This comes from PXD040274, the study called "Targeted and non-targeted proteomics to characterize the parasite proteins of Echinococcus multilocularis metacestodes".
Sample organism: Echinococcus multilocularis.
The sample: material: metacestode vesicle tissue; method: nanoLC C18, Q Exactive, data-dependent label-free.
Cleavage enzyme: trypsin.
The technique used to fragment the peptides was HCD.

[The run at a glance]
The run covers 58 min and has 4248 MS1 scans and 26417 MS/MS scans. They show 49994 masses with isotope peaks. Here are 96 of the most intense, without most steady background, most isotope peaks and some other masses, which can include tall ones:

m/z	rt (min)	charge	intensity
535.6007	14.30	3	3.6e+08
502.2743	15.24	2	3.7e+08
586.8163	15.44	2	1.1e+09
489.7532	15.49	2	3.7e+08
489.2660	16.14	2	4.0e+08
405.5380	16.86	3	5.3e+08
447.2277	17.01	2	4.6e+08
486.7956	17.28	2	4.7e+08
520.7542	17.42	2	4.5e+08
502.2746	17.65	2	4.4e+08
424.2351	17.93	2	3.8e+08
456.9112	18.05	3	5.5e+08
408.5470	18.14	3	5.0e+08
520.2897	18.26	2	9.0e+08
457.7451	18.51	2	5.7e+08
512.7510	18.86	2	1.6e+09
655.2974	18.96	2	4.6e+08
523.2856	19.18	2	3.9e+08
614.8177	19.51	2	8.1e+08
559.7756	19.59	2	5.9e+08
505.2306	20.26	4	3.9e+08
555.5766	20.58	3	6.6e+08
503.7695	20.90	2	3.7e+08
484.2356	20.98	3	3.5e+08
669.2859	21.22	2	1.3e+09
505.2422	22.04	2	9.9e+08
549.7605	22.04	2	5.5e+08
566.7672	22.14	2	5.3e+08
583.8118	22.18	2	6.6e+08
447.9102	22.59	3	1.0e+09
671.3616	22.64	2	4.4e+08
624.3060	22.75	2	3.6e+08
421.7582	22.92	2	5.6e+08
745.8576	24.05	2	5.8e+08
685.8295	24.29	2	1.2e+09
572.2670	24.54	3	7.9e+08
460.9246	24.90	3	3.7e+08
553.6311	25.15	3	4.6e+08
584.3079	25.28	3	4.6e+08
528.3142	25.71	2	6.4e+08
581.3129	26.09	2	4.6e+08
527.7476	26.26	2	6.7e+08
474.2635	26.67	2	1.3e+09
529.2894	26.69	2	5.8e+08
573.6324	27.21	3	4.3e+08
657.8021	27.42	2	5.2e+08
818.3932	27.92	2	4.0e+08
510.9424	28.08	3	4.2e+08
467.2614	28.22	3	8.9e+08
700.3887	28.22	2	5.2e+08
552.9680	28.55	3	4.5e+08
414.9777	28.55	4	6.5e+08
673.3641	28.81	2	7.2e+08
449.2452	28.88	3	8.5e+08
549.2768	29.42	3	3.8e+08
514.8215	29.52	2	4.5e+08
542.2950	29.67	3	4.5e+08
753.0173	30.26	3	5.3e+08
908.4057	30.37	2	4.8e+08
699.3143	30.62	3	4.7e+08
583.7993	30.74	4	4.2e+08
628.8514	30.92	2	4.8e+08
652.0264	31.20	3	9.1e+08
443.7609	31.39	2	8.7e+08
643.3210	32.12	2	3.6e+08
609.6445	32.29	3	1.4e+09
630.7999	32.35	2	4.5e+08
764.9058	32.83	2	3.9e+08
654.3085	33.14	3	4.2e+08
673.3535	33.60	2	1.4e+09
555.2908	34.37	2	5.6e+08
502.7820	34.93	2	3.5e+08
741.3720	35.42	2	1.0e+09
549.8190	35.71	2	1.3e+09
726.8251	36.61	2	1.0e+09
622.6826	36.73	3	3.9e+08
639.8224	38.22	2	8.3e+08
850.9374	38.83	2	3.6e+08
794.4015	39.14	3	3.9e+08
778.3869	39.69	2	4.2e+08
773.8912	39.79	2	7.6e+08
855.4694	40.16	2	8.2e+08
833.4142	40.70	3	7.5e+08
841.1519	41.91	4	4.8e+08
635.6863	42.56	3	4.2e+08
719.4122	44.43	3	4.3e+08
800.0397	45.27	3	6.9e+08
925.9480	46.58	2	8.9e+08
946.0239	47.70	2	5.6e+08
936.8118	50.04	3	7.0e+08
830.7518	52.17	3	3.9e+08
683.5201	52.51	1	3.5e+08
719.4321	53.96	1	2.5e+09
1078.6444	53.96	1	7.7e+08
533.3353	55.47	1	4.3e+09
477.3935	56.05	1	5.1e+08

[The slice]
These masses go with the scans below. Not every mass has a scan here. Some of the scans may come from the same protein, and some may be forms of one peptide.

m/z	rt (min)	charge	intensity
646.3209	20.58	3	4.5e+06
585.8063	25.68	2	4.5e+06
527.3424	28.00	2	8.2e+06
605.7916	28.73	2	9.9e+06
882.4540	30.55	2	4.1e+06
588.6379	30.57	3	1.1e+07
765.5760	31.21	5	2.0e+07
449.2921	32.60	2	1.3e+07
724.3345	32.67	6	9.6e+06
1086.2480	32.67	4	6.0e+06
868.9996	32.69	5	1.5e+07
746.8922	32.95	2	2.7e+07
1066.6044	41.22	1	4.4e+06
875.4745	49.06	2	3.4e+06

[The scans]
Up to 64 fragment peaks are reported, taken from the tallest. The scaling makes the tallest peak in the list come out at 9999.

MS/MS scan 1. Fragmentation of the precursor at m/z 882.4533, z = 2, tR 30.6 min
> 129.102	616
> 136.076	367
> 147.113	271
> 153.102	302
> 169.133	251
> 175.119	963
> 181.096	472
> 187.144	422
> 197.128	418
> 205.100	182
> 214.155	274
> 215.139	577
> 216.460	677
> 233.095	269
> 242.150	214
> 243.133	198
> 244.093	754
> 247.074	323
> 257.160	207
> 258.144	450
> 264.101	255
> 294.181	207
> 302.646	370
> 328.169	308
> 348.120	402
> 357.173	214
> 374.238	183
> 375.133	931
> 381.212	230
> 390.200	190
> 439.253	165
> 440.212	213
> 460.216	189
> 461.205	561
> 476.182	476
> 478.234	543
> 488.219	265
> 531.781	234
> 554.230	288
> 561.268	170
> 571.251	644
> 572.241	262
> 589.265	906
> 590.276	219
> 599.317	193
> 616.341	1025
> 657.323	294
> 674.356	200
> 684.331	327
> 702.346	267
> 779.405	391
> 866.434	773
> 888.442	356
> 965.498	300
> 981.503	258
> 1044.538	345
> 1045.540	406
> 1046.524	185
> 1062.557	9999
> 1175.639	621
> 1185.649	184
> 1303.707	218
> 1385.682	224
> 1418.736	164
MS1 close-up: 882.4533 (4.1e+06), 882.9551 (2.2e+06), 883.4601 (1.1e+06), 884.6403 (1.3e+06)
Fragment ions:
y1 +R	175.12
y5	616.34
y6 +Y	779.41
y7 +S	866.43
y8 +V	965.50
y9 +P	1062.56
y9^2	531.78
y10 +I	1175.64
y11 +Q	1303.71
y12 +D	1418.74
b2 +LT	215.14
b4 +MD	461.21
b5 +Q	589.27
b6 +I	702.35
y5-17	599.32
y9-18	1044.54
y9-17	1045.54
b2-18	197.13
b3-18	328.17
b5-18	571.25
b5-17	572.24
b6-18	684.33
a2	187.14
a5	561.27
a6	674.36
TM-28 internal	205.10
QI-28 internal	214.16
TM internal	233.10
QI internal	242.15
DQ internal	244.09
MD internal	247.07
TMD internal	348.12
DQI internal	357.17
MDQ internal	375.13
TMDQ internal	476.18
MDQI internal	488.22
immonium Y	136.08
Candidate sequences:
1. LTMDQIPVSYPTKDR (99%)

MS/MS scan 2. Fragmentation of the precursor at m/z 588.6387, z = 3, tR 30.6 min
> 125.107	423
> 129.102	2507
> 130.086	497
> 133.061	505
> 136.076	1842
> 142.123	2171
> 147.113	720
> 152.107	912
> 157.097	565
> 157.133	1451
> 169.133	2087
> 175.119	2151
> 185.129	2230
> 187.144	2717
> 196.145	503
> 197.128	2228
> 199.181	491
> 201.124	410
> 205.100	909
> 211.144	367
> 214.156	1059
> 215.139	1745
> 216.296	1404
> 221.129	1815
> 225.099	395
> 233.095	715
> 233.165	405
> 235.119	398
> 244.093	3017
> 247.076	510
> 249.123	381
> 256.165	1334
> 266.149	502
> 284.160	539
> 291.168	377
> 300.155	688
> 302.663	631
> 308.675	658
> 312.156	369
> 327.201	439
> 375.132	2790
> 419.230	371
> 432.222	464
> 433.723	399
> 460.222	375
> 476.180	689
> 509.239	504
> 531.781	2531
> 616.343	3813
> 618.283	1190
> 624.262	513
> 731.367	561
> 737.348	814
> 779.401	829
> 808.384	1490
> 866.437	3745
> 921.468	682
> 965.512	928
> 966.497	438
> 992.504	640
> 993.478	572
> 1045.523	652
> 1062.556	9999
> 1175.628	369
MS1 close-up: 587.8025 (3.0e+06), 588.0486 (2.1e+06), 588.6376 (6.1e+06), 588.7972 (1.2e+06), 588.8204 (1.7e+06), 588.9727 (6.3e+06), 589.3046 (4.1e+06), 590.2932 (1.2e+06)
Same neutral mass as scan 1, at another charge and at about the same time. Shared peaks include scan 1's y1, y5, y6, y7, y8, y9, y9^2 and y10.
Fragment ions:
y1 +R	175.12
y5	616.34
y5^2	308.68
y6 +Y	779.40
y7 +S	866.44
y7^2	433.72
y8 +V	965.51
y9 +P	1062.56
y9^2	531.78
y10 +I	1175.63
b2 +LT	215.14
y9-17	1045.52
b2-18	197.13
a2	187.14
TM-28 internal	205.10
IP internal	211.14
TM internal	233.10
DQ internal	244.09
MD internal	247.08
PVS-18 internal	266.15
PVS internal	284.16
PTK internal	327.20
MDQ internal	375.13
TMDQ internal	476.18
immonium Y	136.08
Candidate sequences:
1. LTMDQIPVSYPTKDR (99%)

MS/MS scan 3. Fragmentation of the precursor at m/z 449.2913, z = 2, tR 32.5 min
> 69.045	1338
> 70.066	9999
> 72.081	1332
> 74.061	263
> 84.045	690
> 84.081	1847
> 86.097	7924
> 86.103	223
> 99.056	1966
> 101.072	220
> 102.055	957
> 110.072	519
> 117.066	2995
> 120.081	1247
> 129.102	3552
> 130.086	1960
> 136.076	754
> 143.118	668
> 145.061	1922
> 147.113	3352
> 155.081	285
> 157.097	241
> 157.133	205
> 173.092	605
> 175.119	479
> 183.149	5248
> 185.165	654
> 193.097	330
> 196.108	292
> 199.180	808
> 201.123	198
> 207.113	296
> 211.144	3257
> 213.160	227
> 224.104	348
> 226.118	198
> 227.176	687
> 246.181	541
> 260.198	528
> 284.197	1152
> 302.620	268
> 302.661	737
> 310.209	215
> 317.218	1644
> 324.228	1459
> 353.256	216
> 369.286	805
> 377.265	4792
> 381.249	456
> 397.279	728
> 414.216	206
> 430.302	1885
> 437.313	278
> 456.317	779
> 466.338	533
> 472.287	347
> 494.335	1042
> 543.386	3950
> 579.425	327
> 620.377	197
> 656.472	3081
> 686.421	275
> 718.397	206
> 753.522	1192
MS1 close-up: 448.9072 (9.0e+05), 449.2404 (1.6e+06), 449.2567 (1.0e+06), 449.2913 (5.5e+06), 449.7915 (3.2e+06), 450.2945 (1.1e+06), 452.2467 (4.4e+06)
Fragment ions:
y1 +K	147.11
y2 +I	260.20
y3 +G	317.22
y4 +L	430.30
y5 +L	543.39
y6 +L	656.47
y7 +P	753.52
y7^2	377.27
b2 +GS	145.06
y1-18	129.10
y1-17	130.09
b3-18	224.10
b7-18	620.38
a2	117.07
PL-28 internal	183.15
LL-28 internal	199.18
PL internal	211.14
LL internal	227.18
LLG internal	284.20
PLL internal	324.23
LLLG internal	397.28
PLLL internal	437.31
PLLLG internal	494.34
immonium P	70.07
immonium K-17	84.08
immonium L/I	86.10
Candidate sequences:
1. GSPLLLGIK (99%)

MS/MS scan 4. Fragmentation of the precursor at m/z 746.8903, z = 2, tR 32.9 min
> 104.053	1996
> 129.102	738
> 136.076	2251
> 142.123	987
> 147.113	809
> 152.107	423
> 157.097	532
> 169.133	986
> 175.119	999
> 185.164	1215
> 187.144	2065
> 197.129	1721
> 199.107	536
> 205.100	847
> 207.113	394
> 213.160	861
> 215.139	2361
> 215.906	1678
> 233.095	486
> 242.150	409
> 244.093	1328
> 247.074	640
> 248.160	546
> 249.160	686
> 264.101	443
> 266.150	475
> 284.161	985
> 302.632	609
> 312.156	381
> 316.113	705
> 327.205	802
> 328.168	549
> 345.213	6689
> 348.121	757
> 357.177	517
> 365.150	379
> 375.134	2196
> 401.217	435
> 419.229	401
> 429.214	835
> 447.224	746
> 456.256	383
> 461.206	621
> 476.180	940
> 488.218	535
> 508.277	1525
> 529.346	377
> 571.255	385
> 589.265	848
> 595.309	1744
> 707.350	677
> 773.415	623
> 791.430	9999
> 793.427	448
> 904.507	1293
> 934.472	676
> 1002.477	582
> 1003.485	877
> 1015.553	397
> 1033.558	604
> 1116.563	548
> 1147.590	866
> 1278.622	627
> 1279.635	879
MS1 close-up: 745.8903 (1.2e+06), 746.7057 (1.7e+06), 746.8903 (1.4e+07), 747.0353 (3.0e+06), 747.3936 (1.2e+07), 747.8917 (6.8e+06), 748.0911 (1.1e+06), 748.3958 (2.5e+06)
Relative to scan 1, this peptide measures about 271.13 Da lighter. The peaks in common include that scan's b2, b4 and b5. Shifted by that mass: that scan's y5 to 345.21 (y3 here), y6 to 508.28 (y4 here), y7 to 595.31 (y5 here), y9 to 791.43 (y7 here), y10 to 904.51 (y8 here).
Fragment ions:
y1 +K	147.11
y2 +T	248.16
y3 +P	345.21
y4 +Y	508.28
y5 +S	595.31
y7 +PV	791.43
y8 +I	904.51
y10 +DQ	1147.59
b2 +LT	215.14
b4 +MD	461.21
b5 +Q	589.27
y1-18	129.10
y3-18	327.21
y7-18	773.42
y9-17	1015.55
b2-18	197.13
b3-18	328.17
b5-18	571.26
a2	187.14
PT internal	199.11
TM-28 internal	205.10
TM internal	233.10
QI internal	242.15
DQ internal	244.09
MD internal	247.07
PVS-18 internal	266.15
PVS internal	284.16
TMD internal	348.12
DQI internal	357.18
MDQ internal	375.13
PVSY internal	447.22
TMDQ internal	476.18
MDQI internal	488.22
immonium M	104.05
immonium Y	136.08
Candidate sequences:
1. LTMDQIPVSYPTK (99%)

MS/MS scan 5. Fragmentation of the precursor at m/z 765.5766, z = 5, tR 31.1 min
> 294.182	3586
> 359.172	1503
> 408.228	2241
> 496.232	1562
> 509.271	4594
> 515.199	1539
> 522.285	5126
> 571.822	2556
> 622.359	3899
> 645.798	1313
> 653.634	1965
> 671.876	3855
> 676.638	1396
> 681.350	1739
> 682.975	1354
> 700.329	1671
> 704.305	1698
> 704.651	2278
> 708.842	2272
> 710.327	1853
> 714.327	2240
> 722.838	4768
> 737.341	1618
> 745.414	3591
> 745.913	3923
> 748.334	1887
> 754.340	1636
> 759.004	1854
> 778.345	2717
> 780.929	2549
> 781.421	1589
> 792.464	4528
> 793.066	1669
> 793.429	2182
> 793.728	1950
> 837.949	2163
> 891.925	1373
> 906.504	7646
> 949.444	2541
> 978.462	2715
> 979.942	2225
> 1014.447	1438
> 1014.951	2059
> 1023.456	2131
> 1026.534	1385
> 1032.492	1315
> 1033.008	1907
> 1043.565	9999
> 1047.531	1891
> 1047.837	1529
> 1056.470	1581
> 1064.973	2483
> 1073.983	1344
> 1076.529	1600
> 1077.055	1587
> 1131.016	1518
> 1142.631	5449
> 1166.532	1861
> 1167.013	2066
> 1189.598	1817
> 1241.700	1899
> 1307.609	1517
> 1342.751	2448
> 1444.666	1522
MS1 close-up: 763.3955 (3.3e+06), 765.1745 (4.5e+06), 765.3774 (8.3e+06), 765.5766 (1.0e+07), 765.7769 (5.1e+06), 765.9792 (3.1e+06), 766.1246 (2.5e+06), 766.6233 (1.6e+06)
Fragment ions:
y2 +FK	294.18
y3 +N	408.23
y4 +T	509.27
y5 +I	622.36
y7 +GI	792.46
y8 +N	906.50
y9 +H	1043.57
y9^2	522.29
y10 +V	1142.63
y10^2	571.82
y11 +V	1241.70
y12 +T	1342.75
y12^2	671.88
y13^2 +F	745.41
y14^2 +A	780.93
y15^2 +N	837.95
y19^2	1033.01
y20^2 +S	1076.53
y22^3 +PQ	793.07
b3 +WAT	359.17
b4 +H	496.23
b6 +GK	681.35
b12	1307.61
b13 +H	1444.67
b13^2	722.84
b18^2	979.94
b18^3	653.63
b19^2 +S	1023.46
b20^2 +T	1073.98
b21^2 +N	1131.02
b21^3	754.34
b22^2 +A	1166.53
y9-17	1026.53
b12-17^2	645.80
b13-17^2	714.33
b19-18^2	1014.45
b19-17^2	1014.95
b20-18^2	1064.97
y13^2 13C	745.91
Candidate sequences:
1. WATHGKPSEQNAHPQSSDSTNAFTVVHNGIITNFK as its M+3 isotope (98%)

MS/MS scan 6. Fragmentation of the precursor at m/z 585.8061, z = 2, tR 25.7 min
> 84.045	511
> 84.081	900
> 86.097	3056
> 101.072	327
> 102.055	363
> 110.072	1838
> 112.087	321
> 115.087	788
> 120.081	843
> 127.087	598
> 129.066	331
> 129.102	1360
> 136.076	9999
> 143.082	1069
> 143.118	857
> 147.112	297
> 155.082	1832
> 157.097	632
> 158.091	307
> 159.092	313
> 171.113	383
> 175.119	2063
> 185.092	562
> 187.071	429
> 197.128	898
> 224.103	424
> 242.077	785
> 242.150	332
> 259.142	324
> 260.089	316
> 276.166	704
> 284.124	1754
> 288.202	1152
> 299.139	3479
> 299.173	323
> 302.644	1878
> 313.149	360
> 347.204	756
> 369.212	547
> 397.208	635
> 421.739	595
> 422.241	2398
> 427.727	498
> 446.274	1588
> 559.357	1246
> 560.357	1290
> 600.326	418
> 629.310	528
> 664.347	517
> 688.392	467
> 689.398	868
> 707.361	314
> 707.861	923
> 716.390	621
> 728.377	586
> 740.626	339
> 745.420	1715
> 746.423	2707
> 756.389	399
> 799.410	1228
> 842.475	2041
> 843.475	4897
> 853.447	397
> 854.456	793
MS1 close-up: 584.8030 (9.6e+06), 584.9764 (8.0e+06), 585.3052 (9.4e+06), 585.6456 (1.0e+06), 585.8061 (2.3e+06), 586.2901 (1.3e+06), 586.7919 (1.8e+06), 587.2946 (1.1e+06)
Fragment ions:
y1 +R	175.12
y2 +T	276.17
y3 +A	347.20
y4 +V	446.27
y5 +I	559.36
y6 +E	688.39
y7 +G	745.42
y8 +P	842.48
y8^2	421.74
y1-17	158.09
y2-17	259.14
a2	299.14
PGE internal	284.12
PGEI internal	397.21
immonium E-18	84.05
immonium L/I	86.10
immonium E	102.06
immonium R-17	112.09
immonium Y	136.08
y8^2 13C	422.24
y5 13C	560.36
y6 13C	689.40
y7 13C	746.42
y8 13C	843.48
Candidate sequences:
1. YYPGEIVATR as its M+2 isotope (99%)

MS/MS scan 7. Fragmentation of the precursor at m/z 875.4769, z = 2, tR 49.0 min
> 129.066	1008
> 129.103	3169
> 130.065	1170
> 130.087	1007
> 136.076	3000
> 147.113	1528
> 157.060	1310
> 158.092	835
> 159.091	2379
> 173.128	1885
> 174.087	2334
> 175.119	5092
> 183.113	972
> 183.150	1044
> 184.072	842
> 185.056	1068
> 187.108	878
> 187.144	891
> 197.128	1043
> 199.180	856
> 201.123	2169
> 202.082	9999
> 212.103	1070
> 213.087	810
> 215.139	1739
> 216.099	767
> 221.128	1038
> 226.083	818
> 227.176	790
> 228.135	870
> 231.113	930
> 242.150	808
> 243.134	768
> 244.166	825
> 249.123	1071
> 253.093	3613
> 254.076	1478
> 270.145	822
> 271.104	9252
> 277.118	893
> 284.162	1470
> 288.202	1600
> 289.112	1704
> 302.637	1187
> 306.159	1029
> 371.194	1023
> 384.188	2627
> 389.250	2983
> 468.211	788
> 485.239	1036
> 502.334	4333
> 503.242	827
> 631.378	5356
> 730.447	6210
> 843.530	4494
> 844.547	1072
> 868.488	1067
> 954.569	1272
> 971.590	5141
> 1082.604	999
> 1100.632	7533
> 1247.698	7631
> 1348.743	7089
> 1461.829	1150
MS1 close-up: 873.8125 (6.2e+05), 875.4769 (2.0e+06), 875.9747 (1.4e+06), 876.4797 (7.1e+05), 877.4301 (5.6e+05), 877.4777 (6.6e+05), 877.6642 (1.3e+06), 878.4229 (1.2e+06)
Fragment ions:
y1 +R	175.12
y2 +I	288.20
y3 +T	389.25
y4 +L	502.33
y5 +E	631.38
y6 +V	730.45
y7 +L	843.53
y8 +Q	971.59
y9 +E	1100.63
y10 +F	1247.70
y11 +T	1348.74
y12 +L	1461.83
b2 +NS	202.08
b3 +S	289.11
b5 +LT	503.24
y1-17	158.09
y8-17	954.57
b2-18	184.07
b2-17	185.06
b3-18	271.10
b4-18	384.19
b5-18	485.24
a2	174.09
SL-28 internal	173.13
SL-18 internal	183.11
LT-28 internal	187.14
LT-18 internal	197.13
SL internal	201.12
LT internal	215.14
TF-28 internal	221.13
TF-18 internal	231.11
QL internal	242.15
EL internal	243.13
TF internal	249.12
FE internal	277.12
EQL internal	371.19
Candidate sequences:
1. NSSLTFEQLVELTIR (99%)

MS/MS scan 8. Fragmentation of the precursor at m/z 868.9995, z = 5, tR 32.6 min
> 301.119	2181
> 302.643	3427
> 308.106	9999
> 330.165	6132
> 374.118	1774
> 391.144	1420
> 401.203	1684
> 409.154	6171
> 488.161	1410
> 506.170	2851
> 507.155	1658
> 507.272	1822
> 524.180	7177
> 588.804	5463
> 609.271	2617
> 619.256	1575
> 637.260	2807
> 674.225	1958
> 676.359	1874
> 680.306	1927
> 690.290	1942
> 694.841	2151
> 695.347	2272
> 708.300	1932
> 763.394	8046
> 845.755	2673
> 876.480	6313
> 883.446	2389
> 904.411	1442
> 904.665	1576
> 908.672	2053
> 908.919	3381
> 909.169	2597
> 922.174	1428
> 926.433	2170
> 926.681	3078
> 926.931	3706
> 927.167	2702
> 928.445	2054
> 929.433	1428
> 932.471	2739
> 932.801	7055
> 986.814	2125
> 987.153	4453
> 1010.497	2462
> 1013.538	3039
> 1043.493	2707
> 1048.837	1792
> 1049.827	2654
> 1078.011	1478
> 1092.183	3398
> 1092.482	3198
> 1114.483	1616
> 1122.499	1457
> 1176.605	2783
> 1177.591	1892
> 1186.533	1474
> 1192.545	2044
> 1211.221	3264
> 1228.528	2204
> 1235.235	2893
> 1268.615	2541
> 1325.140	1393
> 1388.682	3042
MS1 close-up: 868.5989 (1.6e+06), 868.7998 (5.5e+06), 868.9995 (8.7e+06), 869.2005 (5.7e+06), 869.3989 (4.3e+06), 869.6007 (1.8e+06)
Fragment ions:
y6	676.36
y7 +S	763.39
y8 +L	876.48
y9 +H	1013.54
y9^2	507.27
y10 +Y	1176.61
y10^2	588.80
y12 +PD	1388.68
y12^2	694.84
y16^2	928.45
y19^2 +PTT	1078.01
y22^3 +SHR	845.76
y23^3 +L	883.45
y24^3 +F	932.47
y25^3 +Y	986.81
y26^3 +A	1010.50
y27^3 +D	1048.84
y32^3	1211.22
b2 +C(cam)F	308.11
b3 +T	409.15
b4 +D	524.18
b5 +L	637.26
b6 +A	708.30
y6-17^2	330.17
b3-18	391.14
b4-18	506.17
b5-18	619.26
b6-18	690.29
a5	609.27
a6	680.31
DEE internal	374.12
TDLA internal	401.20
y12^2 13C	695.35
y24^3 13C	932.80
y25^3 13C	987.15
Candidate sequences:
1. C(cam)FTDLAGGDEEDAYFLSHRPTTPQQNPDYHLSAQSDKK as its M+2 isotope (90%)
2. C(cam)FTDLAGGDEEDAYFLSHRPTTPQQN(deam)PDYHLSAQSDKK as its M+1 isotope (5%)
The extra dalton could be deamidation or an isotope peak.

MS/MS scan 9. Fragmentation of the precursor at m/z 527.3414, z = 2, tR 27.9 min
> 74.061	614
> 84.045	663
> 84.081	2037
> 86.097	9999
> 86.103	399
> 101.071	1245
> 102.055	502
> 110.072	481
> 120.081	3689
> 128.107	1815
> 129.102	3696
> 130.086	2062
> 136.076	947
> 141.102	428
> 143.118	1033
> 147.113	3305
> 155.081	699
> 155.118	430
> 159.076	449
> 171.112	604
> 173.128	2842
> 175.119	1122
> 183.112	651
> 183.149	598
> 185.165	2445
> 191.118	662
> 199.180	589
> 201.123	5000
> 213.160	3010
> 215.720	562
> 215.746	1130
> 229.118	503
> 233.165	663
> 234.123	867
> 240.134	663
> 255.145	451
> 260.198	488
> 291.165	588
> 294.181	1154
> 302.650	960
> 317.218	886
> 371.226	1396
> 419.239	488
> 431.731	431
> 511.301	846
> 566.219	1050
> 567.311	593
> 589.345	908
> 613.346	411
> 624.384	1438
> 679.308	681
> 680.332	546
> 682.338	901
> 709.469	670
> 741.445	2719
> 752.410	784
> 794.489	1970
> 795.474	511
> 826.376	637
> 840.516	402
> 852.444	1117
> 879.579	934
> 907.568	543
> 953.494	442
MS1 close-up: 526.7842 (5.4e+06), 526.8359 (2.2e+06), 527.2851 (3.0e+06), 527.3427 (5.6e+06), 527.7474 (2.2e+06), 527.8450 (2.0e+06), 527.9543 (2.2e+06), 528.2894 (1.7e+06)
Against scan 3, this peptide measures about 156.10 Da heavier. Recurring here: that scan's y1, y2 and y3.
Fragment ions:
y1 +K	147.11
y2 +I	260.20
y3 +G	317.22
b5	511.30
b6 +L	624.38
b8 +LG	794.49
b9 +I	907.57
y1-18	129.10
y1-17	130.09
y9-18	879.58
immonium K-17	84.08
immonium L/I	86.10
Candidate sequences:
1. RGSPLLLGIK (85%)
2. another sequence or form (15%)
Looks chimeric with: VTGLDSSVFK [z=2] - b2 201.12, y2 294.18, b4 371.23, y5 567.31, y6 682.34, y8 852.44, y9 953.49

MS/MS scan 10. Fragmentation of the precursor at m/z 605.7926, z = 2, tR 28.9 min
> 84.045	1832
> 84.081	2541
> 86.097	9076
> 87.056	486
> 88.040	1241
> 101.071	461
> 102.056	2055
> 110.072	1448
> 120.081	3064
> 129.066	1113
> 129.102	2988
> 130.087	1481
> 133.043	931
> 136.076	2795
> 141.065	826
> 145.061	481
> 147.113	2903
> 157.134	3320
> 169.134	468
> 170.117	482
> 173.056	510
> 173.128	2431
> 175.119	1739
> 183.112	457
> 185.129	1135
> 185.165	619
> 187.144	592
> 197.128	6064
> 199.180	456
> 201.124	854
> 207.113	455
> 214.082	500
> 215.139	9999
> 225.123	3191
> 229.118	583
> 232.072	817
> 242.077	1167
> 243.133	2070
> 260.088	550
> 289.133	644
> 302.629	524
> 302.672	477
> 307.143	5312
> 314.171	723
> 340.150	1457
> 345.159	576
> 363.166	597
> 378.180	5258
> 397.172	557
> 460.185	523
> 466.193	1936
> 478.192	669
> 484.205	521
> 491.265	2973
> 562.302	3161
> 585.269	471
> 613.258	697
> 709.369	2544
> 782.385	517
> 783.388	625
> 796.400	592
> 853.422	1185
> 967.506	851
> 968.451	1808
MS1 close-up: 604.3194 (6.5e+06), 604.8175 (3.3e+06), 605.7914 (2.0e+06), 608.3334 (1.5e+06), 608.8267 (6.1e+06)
Fragment ions:
y1 +K	147.11
y2 +C(cam)	307.14
y3 +A	378.18
y4 +L	491.27
y5 +A	562.30
y6 +F	709.37
y7 +S	796.40
y8 +G	853.42
y9 +D	968.45
b2 +EL	243.13
y1-18	129.10
y1-17	130.09
y2-18	289.13
b2-18	225.12
b3-18	340.15
b4-18	397.17
b5-18	484.21
a1	102.06
a2	215.14
GS internal	145.06
AL-28 internal	157.13
DG internal	173.06
AL internal	185.13
LD-28 internal	201.12
LD internal	229.12
DGS-18 internal	242.08
DGS internal	260.09
LAC(cam) internal	345.16
GSFA internal	363.17
immonium E-18	84.05
immonium K-17	84.08
immonium L/I	86.10
immonium D	88.04
immonium F	120.08
immonium C(cam)	133.04
Candidate sequences:
1. ELDGSFALAC(cam)K (99%)

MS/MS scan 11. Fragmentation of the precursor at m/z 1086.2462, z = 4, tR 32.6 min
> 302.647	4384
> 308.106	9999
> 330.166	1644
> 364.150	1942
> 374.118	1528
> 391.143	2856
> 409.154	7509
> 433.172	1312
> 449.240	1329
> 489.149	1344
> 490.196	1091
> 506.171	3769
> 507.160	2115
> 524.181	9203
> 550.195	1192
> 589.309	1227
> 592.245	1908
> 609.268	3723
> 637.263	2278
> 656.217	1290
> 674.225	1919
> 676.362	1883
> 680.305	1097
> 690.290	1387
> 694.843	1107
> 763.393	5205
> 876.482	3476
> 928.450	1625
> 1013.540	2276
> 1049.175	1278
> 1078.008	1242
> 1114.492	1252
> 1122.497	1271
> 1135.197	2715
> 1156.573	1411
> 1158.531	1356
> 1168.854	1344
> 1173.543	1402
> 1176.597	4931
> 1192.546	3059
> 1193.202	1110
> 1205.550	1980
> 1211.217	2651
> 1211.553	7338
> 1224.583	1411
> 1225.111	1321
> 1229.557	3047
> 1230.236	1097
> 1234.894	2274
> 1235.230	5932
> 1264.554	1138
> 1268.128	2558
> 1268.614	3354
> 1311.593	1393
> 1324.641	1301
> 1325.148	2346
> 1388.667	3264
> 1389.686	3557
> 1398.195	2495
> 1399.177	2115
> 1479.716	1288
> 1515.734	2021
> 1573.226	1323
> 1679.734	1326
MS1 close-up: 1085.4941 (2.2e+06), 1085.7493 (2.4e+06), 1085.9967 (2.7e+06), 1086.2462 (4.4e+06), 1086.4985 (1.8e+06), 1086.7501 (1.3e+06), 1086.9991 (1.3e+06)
Fragment ions:
y6	676.36
y7 +S	763.39
y8 +L	876.48
y9 +H	1013.54
y10 +Y	1176.60
y12 +PD	1388.67
y12^2	694.84
y16^2	928.45
y19^2 +PTT	1078.01
y21^2 +HR	1224.58
y22^2 +S	1268.13
y23^2 +L	1324.64
y24^2 +F	1398.20
y25^2 +Y	1479.72
y32^3	1211.22
y33^3 +A	1234.89
b2 +C(cam)F	308.11
b3 +T	409.15
b4 +D	524.18
b5 +L	637.26
y6-17^2	330.17
y24-17^2	1389.69
b3-18	391.14
b4-18	506.17
b6-18	690.29
a5	609.27
FTD internal	364.15
DEE internal	374.12
DEED internal	489.15
NPDY internal	490.20
y32^3 13C	1211.55
y33^3 13C	1235.23
y23^2 13C	1325.15
Candidate sequences:
1. C(cam)FTDLAGGDEEDAYFLSHRPTTPQQNPDYHLSAQSDKK as its M+3 isotope (80%)
2. C(cam)FTDLAGGDEEDAYFLSHRPTTPQQN(deam)PDYHLSAQSDKK as its M+2 isotope (5%)
3. another sequence or form (15%)
The extra dalton could be deamidation or an isotope peak.

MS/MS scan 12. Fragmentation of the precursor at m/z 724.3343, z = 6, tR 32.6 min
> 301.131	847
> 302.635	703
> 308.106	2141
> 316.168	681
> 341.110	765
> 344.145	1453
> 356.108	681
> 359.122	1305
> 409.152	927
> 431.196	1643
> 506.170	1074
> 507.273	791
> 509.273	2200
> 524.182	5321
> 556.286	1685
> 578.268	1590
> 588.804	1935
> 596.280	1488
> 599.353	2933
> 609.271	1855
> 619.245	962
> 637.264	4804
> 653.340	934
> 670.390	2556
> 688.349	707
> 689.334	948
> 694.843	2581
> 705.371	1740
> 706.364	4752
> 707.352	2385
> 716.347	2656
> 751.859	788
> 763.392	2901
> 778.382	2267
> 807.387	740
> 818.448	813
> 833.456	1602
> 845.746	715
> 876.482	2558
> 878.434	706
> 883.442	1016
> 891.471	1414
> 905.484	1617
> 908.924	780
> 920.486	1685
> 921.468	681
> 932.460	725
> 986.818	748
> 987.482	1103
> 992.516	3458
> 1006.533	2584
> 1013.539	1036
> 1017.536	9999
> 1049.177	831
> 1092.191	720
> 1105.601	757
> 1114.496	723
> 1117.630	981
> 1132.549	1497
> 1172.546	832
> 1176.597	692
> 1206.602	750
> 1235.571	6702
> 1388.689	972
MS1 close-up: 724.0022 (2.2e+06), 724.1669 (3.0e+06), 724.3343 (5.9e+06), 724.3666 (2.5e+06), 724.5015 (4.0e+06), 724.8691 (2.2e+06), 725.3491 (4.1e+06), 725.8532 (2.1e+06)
Fragment ions:
y7	763.39
y8 +L	876.48
y9 +H	1013.54
y9^2	507.27
y10 +Y	1176.60
y10^2	588.80
y12 +PD	1388.69
y12^2	694.84
y13^2 +N	751.86
y22^3	845.75
y23^3 +L	883.44
y24^3 +F	932.46
y25^3 +Y	986.82
b2 +C(cam)F	308.11
b3 +T	409.15
b4 +D	524.18
b5 +L	637.26
y14-17^2	807.39
b4-18	506.17
b5-18	619.25
a5	609.27
GGDE internal	359.12
Candidate sequences:
1. C(cam)FTDLAGGDEEDAYFLSHRPTTPQQNPDYHLSAQSDKK as its M+2 isotope (85%)
2. another sequence or form (15%)

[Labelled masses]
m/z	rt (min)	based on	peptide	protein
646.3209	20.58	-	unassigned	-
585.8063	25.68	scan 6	YYPGEIVATR as its M+2 isotope	glutamine--fructose-6-phosphate transaminase (isomerizing) (A0A087VYF2)
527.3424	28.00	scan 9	RGSPLLLGIK	glutamine--fructose-6-phosphate transaminase (isomerizing) (A0A087VYF2)
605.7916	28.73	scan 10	ELDGSFALAC(cam)K	glutamine--fructose-6-phosphate transaminase (isomerizing) (A0A087VYF2)
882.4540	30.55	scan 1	LTMDQIPVSYPTKDR	glutamine--fructose-6-phosphate transaminase (isomerizing) (A0A087VYF2)
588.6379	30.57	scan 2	LTMDQIPVSYPTKDR	glutamine--fructose-6-phosphate transaminase (isomerizing) (A0A087VYF2)
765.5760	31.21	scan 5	WATHGKPSEQNAHPQSSDSTNAFTVVHNGIITNFK as its M+3 isotope	glutamine--fructose-6-phosphate transaminase (isomerizing) (A0A087VYF2)
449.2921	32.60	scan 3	GSPLLLGIK	glutamine--fructose-6-phosphate transaminase (isomerizing) (A0A087VYF2)
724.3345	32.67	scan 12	C(cam)FTDLAGGDEEDAYFLSHRPTTPQQNPDYHLSAQSDKK as its M+2 isotope	glutamine--fructose-6-phosphate transaminase (isomerizing) (A0A087VYF2)
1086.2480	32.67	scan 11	C(cam)FTDLAGGDEEDAYFLSHRPTTPQQNPDYHLSAQSDKK as its M+3 isotope (uncertain)	glutamine--fructose-6-phosphate transaminase (isomerizing) (A0A087VYF2)
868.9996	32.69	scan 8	C(cam)FTDLAGGDEEDAYFLSHRPTTPQQNPDYHLSAQSDKK as its M+2 isotope	glutamine--fructose-6-phosphate transaminase (isomerizing) (A0A087VYF2)
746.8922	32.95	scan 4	LTMDQIPVSYPTK	glutamine--fructose-6-phosphate transaminase (isomerizing) (A0A087VYF2)
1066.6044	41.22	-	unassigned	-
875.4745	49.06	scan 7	NSSLTFEQLVELTIR	glutamine--fructose-6-phosphate transaminase (isomerizing) (A0A087VYF2)

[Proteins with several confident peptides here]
- Scans 1, 2, 3, 4, 5, 6, 7, 8, 9, 10, 11 and 12: 9 peptides of glutamine--fructose-6-phosphate transaminase (isomerizing) (EmuJ_000097800, A0A087VYF2). These scans cover residues 103-137, 170-195, 198-217, 222-236 and 241-278 of its 707 residues.